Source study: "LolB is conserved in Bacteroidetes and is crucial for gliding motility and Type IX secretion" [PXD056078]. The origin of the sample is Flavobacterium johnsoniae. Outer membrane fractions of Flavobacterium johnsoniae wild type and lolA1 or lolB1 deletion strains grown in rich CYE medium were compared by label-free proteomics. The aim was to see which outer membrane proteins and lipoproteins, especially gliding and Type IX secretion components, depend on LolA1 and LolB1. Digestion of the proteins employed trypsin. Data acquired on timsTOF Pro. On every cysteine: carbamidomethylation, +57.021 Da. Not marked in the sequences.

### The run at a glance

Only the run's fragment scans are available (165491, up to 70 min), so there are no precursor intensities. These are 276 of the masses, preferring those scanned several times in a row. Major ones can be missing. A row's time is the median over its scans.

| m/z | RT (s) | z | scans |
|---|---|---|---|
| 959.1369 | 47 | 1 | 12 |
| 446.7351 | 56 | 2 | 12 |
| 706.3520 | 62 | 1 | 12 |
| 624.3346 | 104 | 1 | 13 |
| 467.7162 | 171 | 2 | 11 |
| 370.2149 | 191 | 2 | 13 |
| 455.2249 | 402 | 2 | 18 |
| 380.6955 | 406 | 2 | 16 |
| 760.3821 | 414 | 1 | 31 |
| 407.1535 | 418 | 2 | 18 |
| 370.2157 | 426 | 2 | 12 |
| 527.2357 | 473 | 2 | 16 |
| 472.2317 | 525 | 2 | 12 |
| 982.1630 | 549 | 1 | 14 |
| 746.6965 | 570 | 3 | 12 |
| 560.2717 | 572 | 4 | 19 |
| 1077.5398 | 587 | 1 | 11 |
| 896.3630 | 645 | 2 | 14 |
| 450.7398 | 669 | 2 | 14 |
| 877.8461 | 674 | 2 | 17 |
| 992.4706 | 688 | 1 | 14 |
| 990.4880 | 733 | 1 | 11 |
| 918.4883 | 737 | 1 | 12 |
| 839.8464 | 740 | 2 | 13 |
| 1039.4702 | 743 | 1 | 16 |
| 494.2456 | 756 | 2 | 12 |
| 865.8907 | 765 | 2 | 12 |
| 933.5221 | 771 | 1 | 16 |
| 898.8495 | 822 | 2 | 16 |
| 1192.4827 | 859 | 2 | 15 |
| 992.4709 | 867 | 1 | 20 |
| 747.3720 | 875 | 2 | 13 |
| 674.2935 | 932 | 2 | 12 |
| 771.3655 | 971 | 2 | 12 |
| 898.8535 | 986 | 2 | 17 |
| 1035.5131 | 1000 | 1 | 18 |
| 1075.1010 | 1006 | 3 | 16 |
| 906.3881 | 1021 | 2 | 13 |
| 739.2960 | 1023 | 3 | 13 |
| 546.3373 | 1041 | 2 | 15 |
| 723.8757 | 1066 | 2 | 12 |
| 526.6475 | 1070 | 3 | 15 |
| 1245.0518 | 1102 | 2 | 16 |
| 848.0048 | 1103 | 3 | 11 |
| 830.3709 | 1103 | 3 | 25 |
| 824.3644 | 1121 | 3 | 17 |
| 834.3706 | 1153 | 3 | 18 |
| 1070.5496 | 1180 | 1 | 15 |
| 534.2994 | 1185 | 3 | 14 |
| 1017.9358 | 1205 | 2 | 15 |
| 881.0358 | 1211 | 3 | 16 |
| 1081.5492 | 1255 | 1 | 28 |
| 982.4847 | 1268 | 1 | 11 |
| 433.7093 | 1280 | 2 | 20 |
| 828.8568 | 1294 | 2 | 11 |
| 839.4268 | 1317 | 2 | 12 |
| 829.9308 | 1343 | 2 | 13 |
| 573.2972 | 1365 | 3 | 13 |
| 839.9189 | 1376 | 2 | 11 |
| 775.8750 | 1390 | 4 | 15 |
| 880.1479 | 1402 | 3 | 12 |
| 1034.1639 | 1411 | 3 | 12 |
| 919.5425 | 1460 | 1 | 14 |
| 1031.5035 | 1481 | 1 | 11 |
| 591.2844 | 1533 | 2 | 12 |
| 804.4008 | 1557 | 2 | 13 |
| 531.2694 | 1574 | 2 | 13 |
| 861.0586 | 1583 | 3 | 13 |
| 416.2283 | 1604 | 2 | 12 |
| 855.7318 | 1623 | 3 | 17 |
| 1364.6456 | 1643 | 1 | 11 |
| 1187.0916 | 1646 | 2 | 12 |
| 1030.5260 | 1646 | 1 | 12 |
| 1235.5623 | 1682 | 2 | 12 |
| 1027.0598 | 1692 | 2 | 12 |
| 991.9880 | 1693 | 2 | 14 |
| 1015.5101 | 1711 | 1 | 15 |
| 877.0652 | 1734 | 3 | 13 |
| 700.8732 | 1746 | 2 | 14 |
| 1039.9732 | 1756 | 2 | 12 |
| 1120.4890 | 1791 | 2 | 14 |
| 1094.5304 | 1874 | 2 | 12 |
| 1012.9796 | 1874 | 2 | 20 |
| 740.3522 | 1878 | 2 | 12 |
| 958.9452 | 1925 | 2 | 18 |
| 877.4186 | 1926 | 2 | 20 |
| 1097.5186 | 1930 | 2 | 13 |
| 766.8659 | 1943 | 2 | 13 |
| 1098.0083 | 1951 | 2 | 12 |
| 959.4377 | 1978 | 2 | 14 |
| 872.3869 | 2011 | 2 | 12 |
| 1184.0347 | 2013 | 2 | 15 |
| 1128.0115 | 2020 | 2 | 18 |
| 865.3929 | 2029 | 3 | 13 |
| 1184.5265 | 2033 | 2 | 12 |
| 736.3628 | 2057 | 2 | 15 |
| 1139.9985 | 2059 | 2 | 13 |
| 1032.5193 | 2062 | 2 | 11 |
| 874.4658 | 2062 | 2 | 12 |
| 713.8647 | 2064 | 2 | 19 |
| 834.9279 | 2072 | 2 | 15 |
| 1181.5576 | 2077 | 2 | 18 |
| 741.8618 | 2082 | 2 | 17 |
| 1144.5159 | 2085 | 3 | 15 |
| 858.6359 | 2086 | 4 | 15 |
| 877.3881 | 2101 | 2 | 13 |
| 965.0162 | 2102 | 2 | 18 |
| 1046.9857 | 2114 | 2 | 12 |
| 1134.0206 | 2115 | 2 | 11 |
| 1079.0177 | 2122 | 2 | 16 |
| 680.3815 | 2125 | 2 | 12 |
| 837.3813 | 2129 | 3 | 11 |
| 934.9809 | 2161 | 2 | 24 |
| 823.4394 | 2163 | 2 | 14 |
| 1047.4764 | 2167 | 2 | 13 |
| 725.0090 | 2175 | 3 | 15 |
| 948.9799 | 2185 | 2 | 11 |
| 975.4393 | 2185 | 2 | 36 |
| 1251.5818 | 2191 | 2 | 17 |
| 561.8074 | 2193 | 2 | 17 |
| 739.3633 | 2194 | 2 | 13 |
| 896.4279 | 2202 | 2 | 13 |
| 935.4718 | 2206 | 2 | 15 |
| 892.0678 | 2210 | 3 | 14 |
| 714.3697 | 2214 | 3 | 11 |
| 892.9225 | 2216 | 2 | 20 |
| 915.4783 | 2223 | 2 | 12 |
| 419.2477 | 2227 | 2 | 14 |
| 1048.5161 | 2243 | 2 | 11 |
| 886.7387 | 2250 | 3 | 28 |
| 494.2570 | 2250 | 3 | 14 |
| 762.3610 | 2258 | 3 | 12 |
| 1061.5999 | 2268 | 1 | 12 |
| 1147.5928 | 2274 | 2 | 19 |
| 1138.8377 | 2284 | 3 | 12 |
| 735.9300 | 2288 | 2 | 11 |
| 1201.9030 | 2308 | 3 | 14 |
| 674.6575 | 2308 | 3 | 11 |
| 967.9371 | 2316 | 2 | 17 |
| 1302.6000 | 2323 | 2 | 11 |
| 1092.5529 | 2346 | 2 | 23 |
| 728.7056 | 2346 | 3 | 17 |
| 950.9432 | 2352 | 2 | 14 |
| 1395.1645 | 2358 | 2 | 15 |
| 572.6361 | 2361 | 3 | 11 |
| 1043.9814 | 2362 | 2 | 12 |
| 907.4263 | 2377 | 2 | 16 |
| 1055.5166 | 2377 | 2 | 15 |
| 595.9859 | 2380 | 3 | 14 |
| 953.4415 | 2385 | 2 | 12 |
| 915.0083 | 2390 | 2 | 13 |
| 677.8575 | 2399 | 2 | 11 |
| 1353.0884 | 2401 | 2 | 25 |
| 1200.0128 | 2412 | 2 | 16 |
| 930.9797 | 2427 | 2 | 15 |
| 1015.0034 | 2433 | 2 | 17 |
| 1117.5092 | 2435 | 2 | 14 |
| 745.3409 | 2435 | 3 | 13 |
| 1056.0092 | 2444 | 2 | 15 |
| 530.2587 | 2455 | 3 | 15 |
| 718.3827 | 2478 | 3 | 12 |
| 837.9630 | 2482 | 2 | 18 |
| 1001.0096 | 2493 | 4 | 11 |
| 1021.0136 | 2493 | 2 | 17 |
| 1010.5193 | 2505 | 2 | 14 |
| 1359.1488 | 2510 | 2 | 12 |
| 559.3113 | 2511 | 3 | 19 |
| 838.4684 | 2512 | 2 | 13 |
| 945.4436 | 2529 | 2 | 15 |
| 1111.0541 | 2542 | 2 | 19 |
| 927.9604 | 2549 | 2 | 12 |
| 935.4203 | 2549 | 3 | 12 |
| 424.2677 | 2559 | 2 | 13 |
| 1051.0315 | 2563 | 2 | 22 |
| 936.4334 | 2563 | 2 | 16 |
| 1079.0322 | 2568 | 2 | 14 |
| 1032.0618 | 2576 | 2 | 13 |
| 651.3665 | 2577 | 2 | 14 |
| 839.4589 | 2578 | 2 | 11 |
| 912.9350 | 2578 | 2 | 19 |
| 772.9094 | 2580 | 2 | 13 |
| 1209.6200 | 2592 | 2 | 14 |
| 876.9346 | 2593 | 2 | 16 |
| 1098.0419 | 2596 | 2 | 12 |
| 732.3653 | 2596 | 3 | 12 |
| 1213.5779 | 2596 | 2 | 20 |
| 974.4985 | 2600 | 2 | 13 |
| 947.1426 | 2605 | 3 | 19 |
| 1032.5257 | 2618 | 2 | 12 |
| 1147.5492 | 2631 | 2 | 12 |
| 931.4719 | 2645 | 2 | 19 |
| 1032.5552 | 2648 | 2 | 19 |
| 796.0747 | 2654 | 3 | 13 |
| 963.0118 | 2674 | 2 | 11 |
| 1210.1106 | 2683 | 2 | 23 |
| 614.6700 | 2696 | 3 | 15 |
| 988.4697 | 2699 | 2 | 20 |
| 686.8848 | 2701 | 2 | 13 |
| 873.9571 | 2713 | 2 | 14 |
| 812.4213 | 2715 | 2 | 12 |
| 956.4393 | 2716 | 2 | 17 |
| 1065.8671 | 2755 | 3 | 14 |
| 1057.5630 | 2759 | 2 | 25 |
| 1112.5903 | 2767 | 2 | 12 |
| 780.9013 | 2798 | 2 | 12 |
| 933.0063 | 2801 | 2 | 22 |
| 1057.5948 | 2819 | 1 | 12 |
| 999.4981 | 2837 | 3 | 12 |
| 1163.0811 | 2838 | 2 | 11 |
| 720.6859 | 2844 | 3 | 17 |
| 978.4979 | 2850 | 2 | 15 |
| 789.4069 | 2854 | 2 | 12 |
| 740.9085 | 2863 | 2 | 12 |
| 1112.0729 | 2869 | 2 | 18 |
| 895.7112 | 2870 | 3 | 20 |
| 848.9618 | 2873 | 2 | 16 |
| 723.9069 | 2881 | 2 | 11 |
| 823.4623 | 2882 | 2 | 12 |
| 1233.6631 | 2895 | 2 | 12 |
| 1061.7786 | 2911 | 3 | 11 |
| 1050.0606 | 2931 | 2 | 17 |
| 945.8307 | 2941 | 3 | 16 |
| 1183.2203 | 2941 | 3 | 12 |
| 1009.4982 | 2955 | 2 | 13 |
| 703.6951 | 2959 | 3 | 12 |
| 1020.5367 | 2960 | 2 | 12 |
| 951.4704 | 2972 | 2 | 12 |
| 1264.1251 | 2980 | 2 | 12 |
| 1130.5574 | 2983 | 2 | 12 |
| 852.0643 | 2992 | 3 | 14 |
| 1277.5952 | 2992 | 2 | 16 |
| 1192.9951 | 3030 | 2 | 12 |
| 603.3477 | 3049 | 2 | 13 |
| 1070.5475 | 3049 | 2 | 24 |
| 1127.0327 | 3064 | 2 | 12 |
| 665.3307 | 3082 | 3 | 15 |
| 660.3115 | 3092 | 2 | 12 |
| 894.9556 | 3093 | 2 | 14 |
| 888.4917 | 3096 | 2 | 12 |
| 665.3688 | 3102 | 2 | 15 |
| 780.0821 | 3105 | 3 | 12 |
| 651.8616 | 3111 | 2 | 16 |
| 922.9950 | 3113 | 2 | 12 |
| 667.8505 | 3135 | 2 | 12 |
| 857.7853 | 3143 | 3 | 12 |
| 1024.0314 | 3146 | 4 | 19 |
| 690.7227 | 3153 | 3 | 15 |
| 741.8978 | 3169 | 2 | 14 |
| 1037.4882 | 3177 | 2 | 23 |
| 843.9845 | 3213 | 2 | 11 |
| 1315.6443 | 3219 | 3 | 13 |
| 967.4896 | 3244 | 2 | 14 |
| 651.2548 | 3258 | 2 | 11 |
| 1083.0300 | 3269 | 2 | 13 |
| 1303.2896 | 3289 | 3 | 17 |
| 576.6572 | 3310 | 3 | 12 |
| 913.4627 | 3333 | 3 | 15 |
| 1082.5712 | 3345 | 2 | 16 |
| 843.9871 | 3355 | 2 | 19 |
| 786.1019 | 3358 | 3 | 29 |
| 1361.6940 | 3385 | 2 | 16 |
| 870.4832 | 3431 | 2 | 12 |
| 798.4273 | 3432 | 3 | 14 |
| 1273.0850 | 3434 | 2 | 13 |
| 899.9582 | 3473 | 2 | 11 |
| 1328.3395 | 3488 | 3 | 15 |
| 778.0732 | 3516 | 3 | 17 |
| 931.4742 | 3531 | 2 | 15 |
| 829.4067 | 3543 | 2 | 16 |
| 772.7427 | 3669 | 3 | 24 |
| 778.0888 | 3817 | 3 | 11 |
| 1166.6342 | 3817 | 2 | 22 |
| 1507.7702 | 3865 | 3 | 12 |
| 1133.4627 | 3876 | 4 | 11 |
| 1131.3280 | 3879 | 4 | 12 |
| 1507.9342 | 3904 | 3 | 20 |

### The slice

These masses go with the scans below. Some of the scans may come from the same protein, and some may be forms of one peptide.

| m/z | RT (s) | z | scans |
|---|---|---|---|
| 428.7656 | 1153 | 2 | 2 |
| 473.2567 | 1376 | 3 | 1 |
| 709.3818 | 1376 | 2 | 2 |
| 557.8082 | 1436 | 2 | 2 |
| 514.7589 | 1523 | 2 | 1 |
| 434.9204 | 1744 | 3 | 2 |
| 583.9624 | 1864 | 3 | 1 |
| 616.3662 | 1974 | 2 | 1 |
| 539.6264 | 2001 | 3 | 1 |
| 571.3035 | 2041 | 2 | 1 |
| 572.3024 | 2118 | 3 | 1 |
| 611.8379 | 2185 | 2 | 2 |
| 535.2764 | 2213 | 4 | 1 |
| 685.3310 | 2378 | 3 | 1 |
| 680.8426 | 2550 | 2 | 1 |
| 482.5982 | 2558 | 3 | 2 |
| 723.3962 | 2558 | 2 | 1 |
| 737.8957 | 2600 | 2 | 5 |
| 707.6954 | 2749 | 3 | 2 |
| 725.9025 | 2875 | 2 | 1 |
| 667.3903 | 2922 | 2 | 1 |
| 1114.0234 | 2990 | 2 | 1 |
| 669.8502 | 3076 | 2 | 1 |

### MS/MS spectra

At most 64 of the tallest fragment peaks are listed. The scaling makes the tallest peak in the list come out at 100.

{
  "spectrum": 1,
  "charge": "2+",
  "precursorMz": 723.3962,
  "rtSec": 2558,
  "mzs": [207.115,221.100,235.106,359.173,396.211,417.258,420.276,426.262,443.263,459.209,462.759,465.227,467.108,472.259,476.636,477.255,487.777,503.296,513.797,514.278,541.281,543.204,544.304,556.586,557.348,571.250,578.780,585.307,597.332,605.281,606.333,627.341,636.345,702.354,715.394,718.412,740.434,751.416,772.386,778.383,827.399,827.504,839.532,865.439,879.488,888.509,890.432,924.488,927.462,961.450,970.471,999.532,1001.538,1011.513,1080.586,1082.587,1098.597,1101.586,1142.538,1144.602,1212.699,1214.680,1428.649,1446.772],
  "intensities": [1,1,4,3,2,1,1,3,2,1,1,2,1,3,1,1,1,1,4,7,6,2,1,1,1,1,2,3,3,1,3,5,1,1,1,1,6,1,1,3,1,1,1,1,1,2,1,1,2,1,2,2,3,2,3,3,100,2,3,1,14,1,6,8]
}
Interpreted peaks: 1098.597: y9, 541.281: b5-H2O, 740.434: y6, 627.341: y5, 235.106: b2, 1080.586: y9-H2O, 597.332: y10-H2O++, 606.333: y10++, 1001.538: y8, 1144.602: b10-H2O, 207.115: a2
Rank 1: YAIPNFLLTEHK - 90%
From: Acetate kinase (ackA, A5FE24)

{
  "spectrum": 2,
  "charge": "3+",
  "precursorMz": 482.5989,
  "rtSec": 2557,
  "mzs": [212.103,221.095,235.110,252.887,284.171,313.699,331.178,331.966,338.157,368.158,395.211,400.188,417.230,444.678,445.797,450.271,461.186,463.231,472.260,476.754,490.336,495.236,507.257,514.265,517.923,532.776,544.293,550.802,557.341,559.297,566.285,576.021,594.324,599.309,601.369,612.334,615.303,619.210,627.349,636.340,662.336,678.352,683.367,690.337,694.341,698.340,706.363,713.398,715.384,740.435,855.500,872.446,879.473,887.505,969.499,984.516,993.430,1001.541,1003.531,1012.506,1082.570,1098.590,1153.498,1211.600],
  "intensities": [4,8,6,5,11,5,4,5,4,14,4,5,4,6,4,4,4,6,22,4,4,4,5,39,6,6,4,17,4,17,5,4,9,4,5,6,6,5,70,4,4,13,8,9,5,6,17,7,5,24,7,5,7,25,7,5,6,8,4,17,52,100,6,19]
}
The same neutral mass as scan 1, in a different charge state and at about the same time. The peaks in common include scan 1's b2, y5, y6, y8 and y9.
Interpreted peaks: 1098.590: y9, 627.349: y5, 514.265: y4, 887.505: y7, 740.435: y6, 472.260: internal-IPNF, 559.297: b5, 706.363: b6, 368.158: internal-TEH, 284.171: y2, 1001.541: y8, 235.110: b2, 984.516: y8-NH3, 395.211: y3-H2O, 212.103: internal-PN
Rank 1: YAIPNFLLTEHK - 99%
From: Acetate kinase (ackA, A5FE24)

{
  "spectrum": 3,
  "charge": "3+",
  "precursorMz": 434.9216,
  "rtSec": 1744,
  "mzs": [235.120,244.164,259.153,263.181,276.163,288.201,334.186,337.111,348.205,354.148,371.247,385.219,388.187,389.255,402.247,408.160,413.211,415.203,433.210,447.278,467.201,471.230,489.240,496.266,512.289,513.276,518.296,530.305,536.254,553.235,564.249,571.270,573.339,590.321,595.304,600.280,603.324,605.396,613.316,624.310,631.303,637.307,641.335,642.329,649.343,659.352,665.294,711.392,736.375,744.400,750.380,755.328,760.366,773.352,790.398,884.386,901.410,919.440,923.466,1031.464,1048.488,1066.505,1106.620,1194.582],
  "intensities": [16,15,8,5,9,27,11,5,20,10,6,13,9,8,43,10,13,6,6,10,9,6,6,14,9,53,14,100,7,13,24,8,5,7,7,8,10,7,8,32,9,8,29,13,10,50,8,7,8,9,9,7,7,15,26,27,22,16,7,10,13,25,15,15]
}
Interpreted peaks: 530.305: b9++, 244.164: y2, 1106.620: y9, 334.186: b3, 447.278: b4
Rank 1: VPHIIEEQIPK - 75%
From: N-acetylmuramic acid 6-phosphate etherase (murQ, A0A1M5J499), if the peptide is right

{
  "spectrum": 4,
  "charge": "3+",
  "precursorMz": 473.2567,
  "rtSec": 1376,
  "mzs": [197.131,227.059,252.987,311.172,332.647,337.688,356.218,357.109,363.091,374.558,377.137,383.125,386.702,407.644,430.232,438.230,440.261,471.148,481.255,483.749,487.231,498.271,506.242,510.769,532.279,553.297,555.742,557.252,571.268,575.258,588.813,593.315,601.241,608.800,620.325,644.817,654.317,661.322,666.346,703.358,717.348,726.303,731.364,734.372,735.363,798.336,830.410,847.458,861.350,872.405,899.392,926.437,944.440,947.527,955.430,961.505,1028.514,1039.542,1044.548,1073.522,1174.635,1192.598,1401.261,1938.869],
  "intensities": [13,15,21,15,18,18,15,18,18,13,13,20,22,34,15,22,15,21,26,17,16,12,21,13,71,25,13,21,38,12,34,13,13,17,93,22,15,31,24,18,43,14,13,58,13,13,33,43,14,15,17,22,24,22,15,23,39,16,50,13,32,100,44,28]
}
Interpreted peaks: 620.325: y5, 734.372: y6, 1044.548: y9-H2O, 847.458: y7, 717.348: y6-NH3, 1028.514: b9, 830.410: y7-NH3, 481.255: y8++, 553.297: b5-H2O, 961.505: y8, 356.218: b3
Rank 1: ELLTNINTEDKK - 99%
From: N-acetylmuramic acid 6-phosphate etherase (murQ, A0A1M5J499)

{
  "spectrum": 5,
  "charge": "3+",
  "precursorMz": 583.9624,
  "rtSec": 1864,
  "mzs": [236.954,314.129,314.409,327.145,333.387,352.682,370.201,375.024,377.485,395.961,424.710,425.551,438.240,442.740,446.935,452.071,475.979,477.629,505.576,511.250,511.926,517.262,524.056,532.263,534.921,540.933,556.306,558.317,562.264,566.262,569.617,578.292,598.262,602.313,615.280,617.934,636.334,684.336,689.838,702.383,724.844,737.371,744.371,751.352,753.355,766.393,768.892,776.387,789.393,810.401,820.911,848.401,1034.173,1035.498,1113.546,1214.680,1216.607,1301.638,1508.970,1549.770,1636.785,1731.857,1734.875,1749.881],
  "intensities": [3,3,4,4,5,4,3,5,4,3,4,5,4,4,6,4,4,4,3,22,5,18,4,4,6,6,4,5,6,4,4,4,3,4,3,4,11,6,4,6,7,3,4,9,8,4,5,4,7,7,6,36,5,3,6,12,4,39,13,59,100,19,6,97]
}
Interpreted peaks: 1636.785: y13, 1749.881: parent, 1549.770: y12, 1301.638: y10, 848.401: y6, 636.334: y4, 751.352: y5, 724.844: y11++, 442.740: b8-H2O++, 424.710: y6++, 578.292: parent-NH3+++
Rank 1: LSTFSHTKPDQWFR - 99%
From: Uncharacterized protein (Fjoh_3668, A5FDN3)

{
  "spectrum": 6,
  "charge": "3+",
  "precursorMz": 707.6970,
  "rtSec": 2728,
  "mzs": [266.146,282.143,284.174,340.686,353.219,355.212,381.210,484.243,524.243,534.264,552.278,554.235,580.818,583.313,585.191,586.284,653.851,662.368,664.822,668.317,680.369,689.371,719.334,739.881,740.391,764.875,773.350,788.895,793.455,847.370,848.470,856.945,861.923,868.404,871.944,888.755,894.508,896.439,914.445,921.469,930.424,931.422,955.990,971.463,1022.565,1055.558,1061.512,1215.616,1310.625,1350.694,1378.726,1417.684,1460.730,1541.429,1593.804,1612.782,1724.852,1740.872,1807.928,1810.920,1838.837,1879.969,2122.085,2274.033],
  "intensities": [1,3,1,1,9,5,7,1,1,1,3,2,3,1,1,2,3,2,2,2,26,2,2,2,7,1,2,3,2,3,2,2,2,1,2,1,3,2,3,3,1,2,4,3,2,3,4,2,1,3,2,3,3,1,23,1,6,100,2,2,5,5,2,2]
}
Interpreted peaks: 1740.872: y15, 680.369: y6, 1593.804: y14, 353.219: a4, 381.210: b4, 355.212: y3, 955.990: y17++, 653.851: y11++, 788.895: y14-NH3++, 894.508: y8, 282.143: b3, 689.371: y12++, 793.455: y7, 664.822: b12++, 739.881: y13++, 662.368: y6-H2O, 861.923: y15-H2O++, 1022.565: y9, 484.243: y4, 534.264: internal-PVEAH, 1310.625: b12-H2O, 583.313: y5, 340.686: y6++, 284.174: y2
Rank 1: [-17.0265]-QVAVFDTAFHQTIPVEAHK - 99%
From: Acetate kinase (ackA, A5FE24)

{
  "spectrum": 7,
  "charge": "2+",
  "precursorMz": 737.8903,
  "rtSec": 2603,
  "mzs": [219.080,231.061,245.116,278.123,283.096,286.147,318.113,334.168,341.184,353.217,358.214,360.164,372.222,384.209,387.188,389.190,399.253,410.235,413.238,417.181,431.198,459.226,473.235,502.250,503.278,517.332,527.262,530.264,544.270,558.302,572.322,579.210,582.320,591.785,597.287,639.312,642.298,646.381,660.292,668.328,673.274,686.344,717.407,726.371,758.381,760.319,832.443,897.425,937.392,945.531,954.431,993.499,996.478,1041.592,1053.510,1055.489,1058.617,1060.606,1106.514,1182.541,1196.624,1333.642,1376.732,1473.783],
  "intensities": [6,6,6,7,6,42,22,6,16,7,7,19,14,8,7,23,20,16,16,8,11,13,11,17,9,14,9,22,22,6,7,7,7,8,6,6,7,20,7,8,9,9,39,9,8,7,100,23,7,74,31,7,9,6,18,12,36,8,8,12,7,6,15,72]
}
Interpreted peaks: 832.443: y8, 945.531: y9, 717.407: y7, 1058.617: y10, 530.264: b5, 318.113: internal-ADM, 646.381: y6, 399.253: y4-NH3, 413.238: internal-LLDA, 517.332: y5, 431.198: internal-ADML, 758.381: b7, 417.181: b4, 387.188: internal-ETGV, 358.214: internal-MLL, 1041.592: y10-NH3
Rank 1: VADMLLDAETGVIK - 90%
From: Acetate kinase (ackA, A5FE24)

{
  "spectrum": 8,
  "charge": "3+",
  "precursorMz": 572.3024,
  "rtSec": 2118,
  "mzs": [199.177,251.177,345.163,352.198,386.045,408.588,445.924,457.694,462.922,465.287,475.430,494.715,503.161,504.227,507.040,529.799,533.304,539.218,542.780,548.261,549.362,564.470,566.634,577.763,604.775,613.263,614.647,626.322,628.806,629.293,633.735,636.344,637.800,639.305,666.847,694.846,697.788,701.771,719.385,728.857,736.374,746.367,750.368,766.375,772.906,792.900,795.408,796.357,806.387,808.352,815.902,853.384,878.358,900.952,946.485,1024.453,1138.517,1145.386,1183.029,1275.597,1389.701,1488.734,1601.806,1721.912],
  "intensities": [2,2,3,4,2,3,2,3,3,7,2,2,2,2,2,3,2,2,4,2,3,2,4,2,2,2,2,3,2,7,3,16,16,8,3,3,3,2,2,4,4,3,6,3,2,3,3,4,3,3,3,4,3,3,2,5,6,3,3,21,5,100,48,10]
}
Interpreted peaks: 1488.734: y14, 1601.806: y15, 636.344: y6, 637.800: y12++, 629.293: y12-NH3++, 1024.453: y10, 566.634: parent-NH3+++, 352.198: internal-TIH, 796.357: y7, 853.384: y8, 792.900: y15-NH3++, 504.227: y10-NH3++, 628.806: y12-H2O++, 199.177: a2
Rank 1: IITIHLGNGCSMTAVK - 90%
From: Acetate kinase (ackA, A5FE24)

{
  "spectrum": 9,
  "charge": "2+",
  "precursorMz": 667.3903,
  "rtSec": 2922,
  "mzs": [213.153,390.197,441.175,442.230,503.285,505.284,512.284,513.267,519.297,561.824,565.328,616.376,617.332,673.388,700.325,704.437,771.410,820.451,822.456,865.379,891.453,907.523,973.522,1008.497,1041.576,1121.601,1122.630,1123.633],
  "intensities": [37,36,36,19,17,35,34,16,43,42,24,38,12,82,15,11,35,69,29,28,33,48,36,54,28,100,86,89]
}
Interpreted peaks: 1121.601: y11, 673.388: y7, 820.451: y8, 616.376: y6, 390.197: y4, 503.285: y5
Rank 1: IVLSTFGLLGEGK - 99%
From: Alpha-glycosyltransferase-like protein Glycosyltransferase family 4 (Fjoh_4312, A5FBU9)

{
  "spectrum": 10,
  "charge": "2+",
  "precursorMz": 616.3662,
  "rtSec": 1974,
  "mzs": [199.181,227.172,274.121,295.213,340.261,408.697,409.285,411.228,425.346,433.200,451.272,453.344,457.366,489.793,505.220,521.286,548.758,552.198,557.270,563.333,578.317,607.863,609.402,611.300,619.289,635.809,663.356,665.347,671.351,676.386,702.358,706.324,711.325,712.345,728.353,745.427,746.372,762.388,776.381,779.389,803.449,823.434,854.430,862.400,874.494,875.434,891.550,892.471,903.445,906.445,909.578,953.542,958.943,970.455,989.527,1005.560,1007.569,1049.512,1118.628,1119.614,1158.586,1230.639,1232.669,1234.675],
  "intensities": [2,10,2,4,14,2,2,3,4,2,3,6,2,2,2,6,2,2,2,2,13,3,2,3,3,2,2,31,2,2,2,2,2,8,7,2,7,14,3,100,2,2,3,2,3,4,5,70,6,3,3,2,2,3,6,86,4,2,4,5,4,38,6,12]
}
Interpreted peaks: 779.389: y8, 1005.560: y10, 892.471: y9, 665.347: y7, 340.261: b3, 578.317: y6, 227.172: b2, 521.286: y5, 453.344: b4, 875.434: y9-NH3, 425.346: a4, 1118.628: y11, 607.863: parent-NH3++, 199.181: a2
Rank 1: ILIINSGSSSIK - 99%
From: Acetate kinase (ackA, A5FE24)

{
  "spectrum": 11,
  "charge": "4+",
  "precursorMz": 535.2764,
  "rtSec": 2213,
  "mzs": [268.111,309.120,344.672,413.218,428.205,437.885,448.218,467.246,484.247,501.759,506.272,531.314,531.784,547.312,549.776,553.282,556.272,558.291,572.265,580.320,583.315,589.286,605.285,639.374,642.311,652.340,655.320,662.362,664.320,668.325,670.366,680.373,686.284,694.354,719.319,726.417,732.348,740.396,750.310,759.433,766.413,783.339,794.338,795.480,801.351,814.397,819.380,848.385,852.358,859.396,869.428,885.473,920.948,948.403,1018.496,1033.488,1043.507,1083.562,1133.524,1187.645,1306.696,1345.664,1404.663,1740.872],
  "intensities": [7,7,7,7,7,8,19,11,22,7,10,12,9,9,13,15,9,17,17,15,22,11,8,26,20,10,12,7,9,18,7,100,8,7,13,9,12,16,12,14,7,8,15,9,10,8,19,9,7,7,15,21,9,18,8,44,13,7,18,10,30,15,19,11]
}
Compared with scan 6, this peptide measures about 17.01 Da heavier. Shared peaks include that scan's y4, y5, y6 and y15.
Interpreted peaks: 680.373: y6, 1306.696: y11, 583.315: y5, 484.247: y4, 580.320: y10++, 1345.664: b12, 549.776: b10-H2O++, 1740.872: y15, 664.320: b12-H2O++, 814.397: b8-H2O, 662.362: y6-H2O
Rank 1: QVAVFDTAFHQTIPVEAHK - 90%
From: Acetate kinase (ackA, A5FE24)

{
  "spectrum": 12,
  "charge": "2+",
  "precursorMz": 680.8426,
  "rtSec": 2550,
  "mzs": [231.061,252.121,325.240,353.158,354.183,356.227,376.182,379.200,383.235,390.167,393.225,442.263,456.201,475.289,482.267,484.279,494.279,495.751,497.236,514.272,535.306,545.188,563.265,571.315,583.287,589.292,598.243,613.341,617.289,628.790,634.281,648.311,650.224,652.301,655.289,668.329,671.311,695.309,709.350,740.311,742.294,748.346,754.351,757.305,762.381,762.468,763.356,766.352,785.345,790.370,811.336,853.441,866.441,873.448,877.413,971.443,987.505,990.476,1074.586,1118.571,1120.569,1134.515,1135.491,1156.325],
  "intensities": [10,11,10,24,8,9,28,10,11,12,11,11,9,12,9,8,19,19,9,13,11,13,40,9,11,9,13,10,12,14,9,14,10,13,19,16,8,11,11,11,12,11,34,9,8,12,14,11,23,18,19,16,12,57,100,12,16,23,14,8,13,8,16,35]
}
Interpreted peaks: 877.413: y7, 376.182: y3, 990.476: y8, 495.751: y8++, 790.370: y6, 668.329: b6-H2O, 571.315: b5, 484.279: b4
Rank 1: EIQISDIWNDK - 90%
From: Uncharacterized protein (Fjoh_3668, A5FDN3)

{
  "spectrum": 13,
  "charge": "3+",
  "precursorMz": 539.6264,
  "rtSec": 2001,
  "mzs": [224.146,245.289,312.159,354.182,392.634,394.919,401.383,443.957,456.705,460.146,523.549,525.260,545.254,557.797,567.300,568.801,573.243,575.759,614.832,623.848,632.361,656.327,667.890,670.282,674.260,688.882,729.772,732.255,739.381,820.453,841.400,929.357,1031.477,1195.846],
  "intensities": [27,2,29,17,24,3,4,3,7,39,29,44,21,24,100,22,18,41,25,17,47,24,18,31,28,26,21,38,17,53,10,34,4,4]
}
Interpreted peaks: 567.300: y9++, 632.361: y5, 614.832: y10-H2O++, 623.848: y10++
Rank 1: EIQISDIWNDKKK - 45%
From: Uncharacterized protein (Fjoh_3668, A5FDN3), if the peptide is right

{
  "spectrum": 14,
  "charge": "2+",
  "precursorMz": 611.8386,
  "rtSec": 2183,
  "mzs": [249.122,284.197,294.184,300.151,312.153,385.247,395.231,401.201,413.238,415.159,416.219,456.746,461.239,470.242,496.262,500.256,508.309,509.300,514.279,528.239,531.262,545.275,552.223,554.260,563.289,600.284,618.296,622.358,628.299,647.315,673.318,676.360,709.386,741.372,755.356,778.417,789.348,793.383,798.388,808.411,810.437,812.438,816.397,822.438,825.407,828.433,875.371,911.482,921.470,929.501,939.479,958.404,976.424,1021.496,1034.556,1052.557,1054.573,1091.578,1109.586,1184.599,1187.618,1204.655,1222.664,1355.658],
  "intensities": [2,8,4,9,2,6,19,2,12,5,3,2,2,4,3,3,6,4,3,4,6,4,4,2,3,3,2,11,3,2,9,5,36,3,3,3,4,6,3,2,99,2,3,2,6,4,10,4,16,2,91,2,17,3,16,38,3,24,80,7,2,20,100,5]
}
Interpreted peaks: 1222.664: parent, 810.437: y7, 939.479: y8, 1109.586: y10, 1052.557: y9, 709.386: y6, 1091.578: y10-H2O, 395.231: y3, 921.470: y8-H2O, 1034.556: y9-H2O, 413.238: b4, 622.358: y5, 284.197: b3, 508.309: y4, 385.247: a4, 294.184: y2, 911.482: b9-H2O, 828.433: b8, 470.242: y8++, 514.279: b5, 401.201: internal-GLET, 249.122: internal-TF, 929.501: b9, 461.239: y8-H2O++
Rank 1: IGLETSNITFK - 99%
From: Acetate kinase (ackA, A5FE24)

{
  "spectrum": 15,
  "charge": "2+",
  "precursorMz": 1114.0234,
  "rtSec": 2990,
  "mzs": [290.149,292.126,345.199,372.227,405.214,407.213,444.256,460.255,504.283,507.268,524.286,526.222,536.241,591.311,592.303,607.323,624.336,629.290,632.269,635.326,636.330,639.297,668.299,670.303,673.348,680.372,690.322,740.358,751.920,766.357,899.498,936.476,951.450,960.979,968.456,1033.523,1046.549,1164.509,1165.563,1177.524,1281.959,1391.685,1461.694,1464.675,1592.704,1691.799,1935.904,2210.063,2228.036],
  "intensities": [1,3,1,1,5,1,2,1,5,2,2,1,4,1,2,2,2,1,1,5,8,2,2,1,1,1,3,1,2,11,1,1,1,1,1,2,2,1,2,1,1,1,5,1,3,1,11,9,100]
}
Interpreted peaks: 766.357: b6, 1935.904: y17, 1461.694: y13, 405.214: b3, 635.326: b5, 292.126: b2, 1592.704: y14, 607.323: a5, 624.336: internal-PANEVI, 951.450: y8, 1177.524: b10, 968.456: y17++, 1691.799: y15, 290.149: y2
Rank 1: YQLMVMPANEVICSGMIDR - 90%
From: Acetate kinase (ackA, A5FE24)

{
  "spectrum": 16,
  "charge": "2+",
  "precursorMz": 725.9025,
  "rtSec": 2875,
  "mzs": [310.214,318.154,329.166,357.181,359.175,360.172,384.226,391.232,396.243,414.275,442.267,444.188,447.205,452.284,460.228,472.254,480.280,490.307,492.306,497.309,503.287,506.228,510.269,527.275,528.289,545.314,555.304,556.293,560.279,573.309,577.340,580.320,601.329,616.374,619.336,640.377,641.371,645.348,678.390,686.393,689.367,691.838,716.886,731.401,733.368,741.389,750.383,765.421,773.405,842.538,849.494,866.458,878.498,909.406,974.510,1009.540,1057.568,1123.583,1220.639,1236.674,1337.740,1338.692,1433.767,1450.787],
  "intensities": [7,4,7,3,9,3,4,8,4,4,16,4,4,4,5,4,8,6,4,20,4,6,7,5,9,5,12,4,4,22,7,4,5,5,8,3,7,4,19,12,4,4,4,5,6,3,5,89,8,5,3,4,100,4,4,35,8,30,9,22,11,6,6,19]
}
Interpreted peaks: 878.498: y8, 765.421: y7, 1009.540: y9, 1123.583: y10, 1236.674: y11, 573.309: b5, 678.390: y6, 442.267: b4, 686.393: b6, 359.175: internal-LNM, 310.214: b3-H2O, 577.340: y5, 490.307: y4, 545.314: a5, 414.275: a4
Rank 1: LTLNMISTSVMIK - 99%
From: N-acetylmuramic acid 6-phosphate etherase (murQ, A0A1M5J499)

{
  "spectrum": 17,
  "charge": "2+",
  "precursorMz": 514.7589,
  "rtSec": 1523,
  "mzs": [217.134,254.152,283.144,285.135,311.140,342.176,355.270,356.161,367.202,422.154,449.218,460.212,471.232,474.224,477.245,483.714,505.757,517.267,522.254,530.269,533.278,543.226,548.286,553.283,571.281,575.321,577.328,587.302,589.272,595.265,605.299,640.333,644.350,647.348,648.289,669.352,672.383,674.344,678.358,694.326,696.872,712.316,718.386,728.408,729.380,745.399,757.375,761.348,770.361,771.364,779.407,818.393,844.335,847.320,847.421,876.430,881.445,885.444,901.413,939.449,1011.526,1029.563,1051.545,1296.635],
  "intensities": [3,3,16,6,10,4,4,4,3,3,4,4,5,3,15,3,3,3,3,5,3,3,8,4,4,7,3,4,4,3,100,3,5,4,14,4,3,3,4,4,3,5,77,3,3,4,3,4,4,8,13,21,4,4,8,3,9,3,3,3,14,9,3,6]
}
Interpreted peaks: 605.299: y7, 718.386: y8, 283.144: a2, 477.245: y5, 311.140: b2, 881.445: y9, 548.286: y6, 530.269: y6-H2O, 460.212: y5-NH3, 505.757: parent-H2O++
Rank 1: FYIGAGTSGR - 99%
From: N-acetylmuramic acid 6-phosphate etherase (murQ, A0A1M5J499)

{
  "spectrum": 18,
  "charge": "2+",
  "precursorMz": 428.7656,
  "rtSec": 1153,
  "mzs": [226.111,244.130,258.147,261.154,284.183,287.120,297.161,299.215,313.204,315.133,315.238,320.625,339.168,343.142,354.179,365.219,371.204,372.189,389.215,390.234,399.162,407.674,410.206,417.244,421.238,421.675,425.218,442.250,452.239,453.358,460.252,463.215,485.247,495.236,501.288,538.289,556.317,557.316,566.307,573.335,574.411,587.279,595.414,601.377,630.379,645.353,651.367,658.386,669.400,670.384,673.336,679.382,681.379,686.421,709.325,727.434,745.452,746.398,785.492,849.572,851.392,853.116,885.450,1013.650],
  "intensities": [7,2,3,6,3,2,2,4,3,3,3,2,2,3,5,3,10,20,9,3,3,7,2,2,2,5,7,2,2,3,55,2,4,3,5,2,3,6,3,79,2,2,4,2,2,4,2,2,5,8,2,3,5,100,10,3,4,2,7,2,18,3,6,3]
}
Interpreted peaks: 686.421: y6, 573.335: y5, 460.252: y4, 372.189: y3-NH3, 371.204: y3-H2O, 389.215: y3, 785.492: y7, 261.154: y2, 669.400: y6-NH3, 244.130: y2-NH3
Rank 1: AVLLAQNK - 99%
From: N-acetylmuramic acid 6-phosphate etherase (murQ, A0A1M5J499)

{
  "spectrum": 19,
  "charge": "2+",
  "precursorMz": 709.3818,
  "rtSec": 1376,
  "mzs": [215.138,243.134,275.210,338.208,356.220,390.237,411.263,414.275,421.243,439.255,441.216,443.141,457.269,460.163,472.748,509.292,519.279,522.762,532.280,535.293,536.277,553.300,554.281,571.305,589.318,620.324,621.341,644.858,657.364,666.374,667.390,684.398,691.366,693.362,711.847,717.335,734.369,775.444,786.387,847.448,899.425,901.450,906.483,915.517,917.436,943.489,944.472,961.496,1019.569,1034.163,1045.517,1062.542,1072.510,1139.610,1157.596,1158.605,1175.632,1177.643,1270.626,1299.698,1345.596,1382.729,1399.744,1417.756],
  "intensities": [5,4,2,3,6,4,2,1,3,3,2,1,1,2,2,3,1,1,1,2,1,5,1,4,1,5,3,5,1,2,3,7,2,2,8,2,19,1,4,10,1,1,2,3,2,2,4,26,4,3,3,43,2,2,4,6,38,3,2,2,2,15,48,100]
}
The same neutral mass as scan 4, in a different charge state and at about the same time. The peaks in common include that scan's b3, y5, y6, y7 and y8.
Interpreted peaks: 1417.756: parent, 1062.542: y9, 1175.632: y10, 961.496: y8, 734.369: y6, 847.448: y7, 684.398: b6, 356.220: b3, 1158.605: y10-NH3, 644.858: y11++, 620.324: y5, 215.138: a2, 553.300: b5-H2O, 390.237: y3, 571.305: b5, 243.134: b2, 1157.596: y10-H2O, 944.472: y8-NH3, 1045.517: y9-NH3, 439.255: b4-H2O, 338.208: b3-H2O, 275.210: y2, 717.335: y6-NH3, 943.489: y8-H2O, 666.374: b6-H2O, 554.281: b5-NH3, 522.762: y9-H2O++, 457.269: b4, 519.279: y4
Rank 1: ELLTNINTEDKK - 99%
From: N-acetylmuramic acid 6-phosphate etherase (murQ, A0A1M5J499)

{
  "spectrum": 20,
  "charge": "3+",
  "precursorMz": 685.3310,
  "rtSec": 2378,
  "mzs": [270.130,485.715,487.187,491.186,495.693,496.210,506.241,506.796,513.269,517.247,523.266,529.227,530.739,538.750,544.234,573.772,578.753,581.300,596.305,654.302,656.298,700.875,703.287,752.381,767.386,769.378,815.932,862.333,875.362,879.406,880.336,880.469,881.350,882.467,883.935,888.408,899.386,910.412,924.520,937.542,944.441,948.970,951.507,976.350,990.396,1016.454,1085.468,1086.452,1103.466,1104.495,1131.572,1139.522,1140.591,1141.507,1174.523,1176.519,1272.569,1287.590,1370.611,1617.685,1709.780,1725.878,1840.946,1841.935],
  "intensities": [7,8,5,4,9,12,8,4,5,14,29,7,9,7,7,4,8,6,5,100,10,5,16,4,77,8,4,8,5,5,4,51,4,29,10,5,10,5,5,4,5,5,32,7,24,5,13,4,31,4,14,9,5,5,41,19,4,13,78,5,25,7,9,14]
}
Interpreted peaks: 654.302: y5, 767.386: y6, 880.469: y7, 1174.523: b11, 951.507: y8, 1103.466: b10, 523.266: y4, 990.396: b9, 1287.590: b12, 1085.468: b10-H2O, 883.935: y15++, 495.693: b9++, 862.333: b8, 506.241: y4-NH3, 578.753: b11-H2O++, 487.187: b9-NH3++, 1086.452: b10-NH3
Rank 1: ASEGNKDCQLALLMNAYR - 90%
From: Acetate kinase (ackA, A5FE24)

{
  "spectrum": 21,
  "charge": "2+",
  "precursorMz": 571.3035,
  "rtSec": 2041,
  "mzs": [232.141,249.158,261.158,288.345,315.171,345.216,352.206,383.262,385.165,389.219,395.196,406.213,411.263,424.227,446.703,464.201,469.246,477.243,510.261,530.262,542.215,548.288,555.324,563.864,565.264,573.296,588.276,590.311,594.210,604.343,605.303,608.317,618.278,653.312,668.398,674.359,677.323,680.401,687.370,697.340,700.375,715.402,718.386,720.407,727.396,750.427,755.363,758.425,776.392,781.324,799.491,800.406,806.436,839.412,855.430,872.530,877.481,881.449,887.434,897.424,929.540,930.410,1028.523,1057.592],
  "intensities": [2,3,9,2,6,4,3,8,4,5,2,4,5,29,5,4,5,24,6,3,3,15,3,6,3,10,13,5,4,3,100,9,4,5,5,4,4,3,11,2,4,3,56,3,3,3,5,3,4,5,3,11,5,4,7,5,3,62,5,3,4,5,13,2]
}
Compared with scan 17, this peptide measures about 113.09 Da heavier. Shared peaks include that scan's y5, y7, y8 and y9. Moved by the same mass: scan 17's b2 to 424.227 (b3 here).
Interpreted peaks: 605.303: y7, 881.449: y9, 718.386: y8, 424.227: b3, 477.243: y5, 588.276: y7-NH3, 1028.523: y10, 261.158: b2, 406.213: b3-H2O, 700.375: y8-H2O, 232.141: y2
Rank 1: LFYIGAGTSGR - 99%
From: N-acetylmuramic acid 6-phosphate etherase (murQ, A0A1M5J499)

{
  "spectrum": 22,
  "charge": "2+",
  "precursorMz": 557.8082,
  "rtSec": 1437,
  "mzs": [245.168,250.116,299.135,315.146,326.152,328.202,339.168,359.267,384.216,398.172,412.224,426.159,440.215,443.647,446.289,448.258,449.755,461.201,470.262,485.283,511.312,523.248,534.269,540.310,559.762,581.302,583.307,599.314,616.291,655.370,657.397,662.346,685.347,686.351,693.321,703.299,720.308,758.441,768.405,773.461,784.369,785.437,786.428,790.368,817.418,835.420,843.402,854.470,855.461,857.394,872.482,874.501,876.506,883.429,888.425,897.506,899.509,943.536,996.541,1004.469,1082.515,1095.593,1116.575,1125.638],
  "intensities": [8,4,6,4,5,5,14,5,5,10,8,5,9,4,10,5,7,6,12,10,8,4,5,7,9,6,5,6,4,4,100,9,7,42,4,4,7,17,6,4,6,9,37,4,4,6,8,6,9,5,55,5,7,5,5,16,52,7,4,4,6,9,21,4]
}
Interpreted peaks: 657.397: y6, 872.482: y8, 758.441: y7, 339.168: b3-H2O, 446.289: y4, 440.215: b4-H2O, 855.461: y8-NH3, 854.470: y8-H2O, 299.135: internal-PNS, 359.267: y3
Rank 1: EINTPNSIVK - 99%
From: Acetate kinase (ackA, A5FE24)

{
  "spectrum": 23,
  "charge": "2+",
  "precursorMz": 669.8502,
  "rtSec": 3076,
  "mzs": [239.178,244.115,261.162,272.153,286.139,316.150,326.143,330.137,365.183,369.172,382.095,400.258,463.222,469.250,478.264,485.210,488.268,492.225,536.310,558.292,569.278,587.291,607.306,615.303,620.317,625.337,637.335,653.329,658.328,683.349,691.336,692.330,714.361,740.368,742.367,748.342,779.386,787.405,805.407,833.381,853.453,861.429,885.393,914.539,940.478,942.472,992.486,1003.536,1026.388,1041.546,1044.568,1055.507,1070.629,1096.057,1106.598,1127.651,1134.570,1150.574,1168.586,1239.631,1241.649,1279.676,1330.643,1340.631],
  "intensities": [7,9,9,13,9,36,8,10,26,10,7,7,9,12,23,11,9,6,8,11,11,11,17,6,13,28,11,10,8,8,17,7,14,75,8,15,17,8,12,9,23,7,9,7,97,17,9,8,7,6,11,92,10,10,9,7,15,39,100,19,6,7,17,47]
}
Interpreted peaks: 1168.586: y10, 940.478: y8, 1055.507: y9, 740.368: y6, 1150.574: y10-H2O, 316.150: internal-LDS, 625.337: y5, 365.183: y3, 853.453: y7, 478.264: y4, 1239.631: y11, 714.361: b7, 620.317: y11++, 861.429: b8
Rank 1: VALDSLDFLMSK - 99%
From: Alpha-glycosyltransferase-like protein Glycosyltransferase family 4 (Fjoh_4312, A5FBU9)

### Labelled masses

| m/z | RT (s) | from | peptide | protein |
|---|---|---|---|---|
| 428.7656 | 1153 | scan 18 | AVLLAQNK | murQ |
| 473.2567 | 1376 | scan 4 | ELLTNINTEDKK | murQ |
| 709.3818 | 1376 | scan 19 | ELLTNINTEDKK | murQ |
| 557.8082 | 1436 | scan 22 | EINTPNSIVK | ackA |
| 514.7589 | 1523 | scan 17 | FYIGAGTSGR | murQ |
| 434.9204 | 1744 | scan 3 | VPHIIEEQIPK (uncertain) | murQ, if the peptide is right |
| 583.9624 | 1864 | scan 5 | LSTFSHTKPDQWFR | Uncharacterized protein (A5FDN3) |
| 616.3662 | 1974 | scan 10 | ILIINSGSSSIK | ackA |
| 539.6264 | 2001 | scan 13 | EIQISDIWNDKKK (only a guess) | Uncharacterized protein (A5FDN3), if the peptide is right |
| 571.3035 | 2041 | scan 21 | LFYIGAGTSGR | murQ |
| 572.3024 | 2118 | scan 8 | IITIHLGNGCSMTAVK | ackA |
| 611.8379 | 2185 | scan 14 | IGLETSNITFK | ackA |
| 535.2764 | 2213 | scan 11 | QVAVFDTAFHQTIPVEAHK | ackA |
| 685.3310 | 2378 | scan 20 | ASEGNKDCQLALLMNAYR | ackA |
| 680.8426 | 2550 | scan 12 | EIQISDIWNDK | Uncharacterized protein (A5FDN3) |
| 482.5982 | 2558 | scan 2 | YAIPNFLLTEHK | ackA |
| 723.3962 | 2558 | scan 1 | YAIPNFLLTEHK | ackA |
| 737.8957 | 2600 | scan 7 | VADMLLDAETGVIK | ackA |
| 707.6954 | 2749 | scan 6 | [-17.0265]-QVAVFDTAFHQTIPVEAHK | ackA |
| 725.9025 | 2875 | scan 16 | LTLNMISTSVMIK | murQ |
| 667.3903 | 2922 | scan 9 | IVLSTFGLLGEGK | Alpha-glycosyltransferase-like protein Glycosyltransferase family 4 (A5FBU9) |
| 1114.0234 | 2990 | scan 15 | YQLMVMPANEVICSGMIDR | ackA |
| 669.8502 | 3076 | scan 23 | VALDSLDFLMSK | Alpha-glycosyltransferase-like protein Glycosyltransferase family 4 (A5FBU9) |

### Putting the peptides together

- Scans 1, 2, 6, 7, 8, 10, 11, 14, 15, 20 and 22: 9 peptides of Acetate kinase (ackA, A5FE24). These scans cover residues 3-44, 66-79, 142-172, 200-215, 286-303 and 363-372 of its 394 residues.
- Scans 4, 16, 17, 18, 19 and 21: 5 peptides of N-acetylmuramic acid 6-phosphate etherase (murQ, A0A1M5J499). These scans cover residues 24-35, 64-74, 202-214 and 264-271 of its 275 residues. Scan 3 may belong here too.
- Scans 5 and 12: 2 peptides of Uncharacterized protein (Fjoh_3668, A5FDN3). These scans cover residues 7-17 and 112-125 of its 158 residues. Scan 13 may belong here too.
- Scans 9 and 23: 2 peptides of Alpha-glycosyltransferase-like protein Glycosyltransferase family 4 (Fjoh_4312, A5FBU9). These scans cover residues 194-206 and 613-624 of its 756 residues.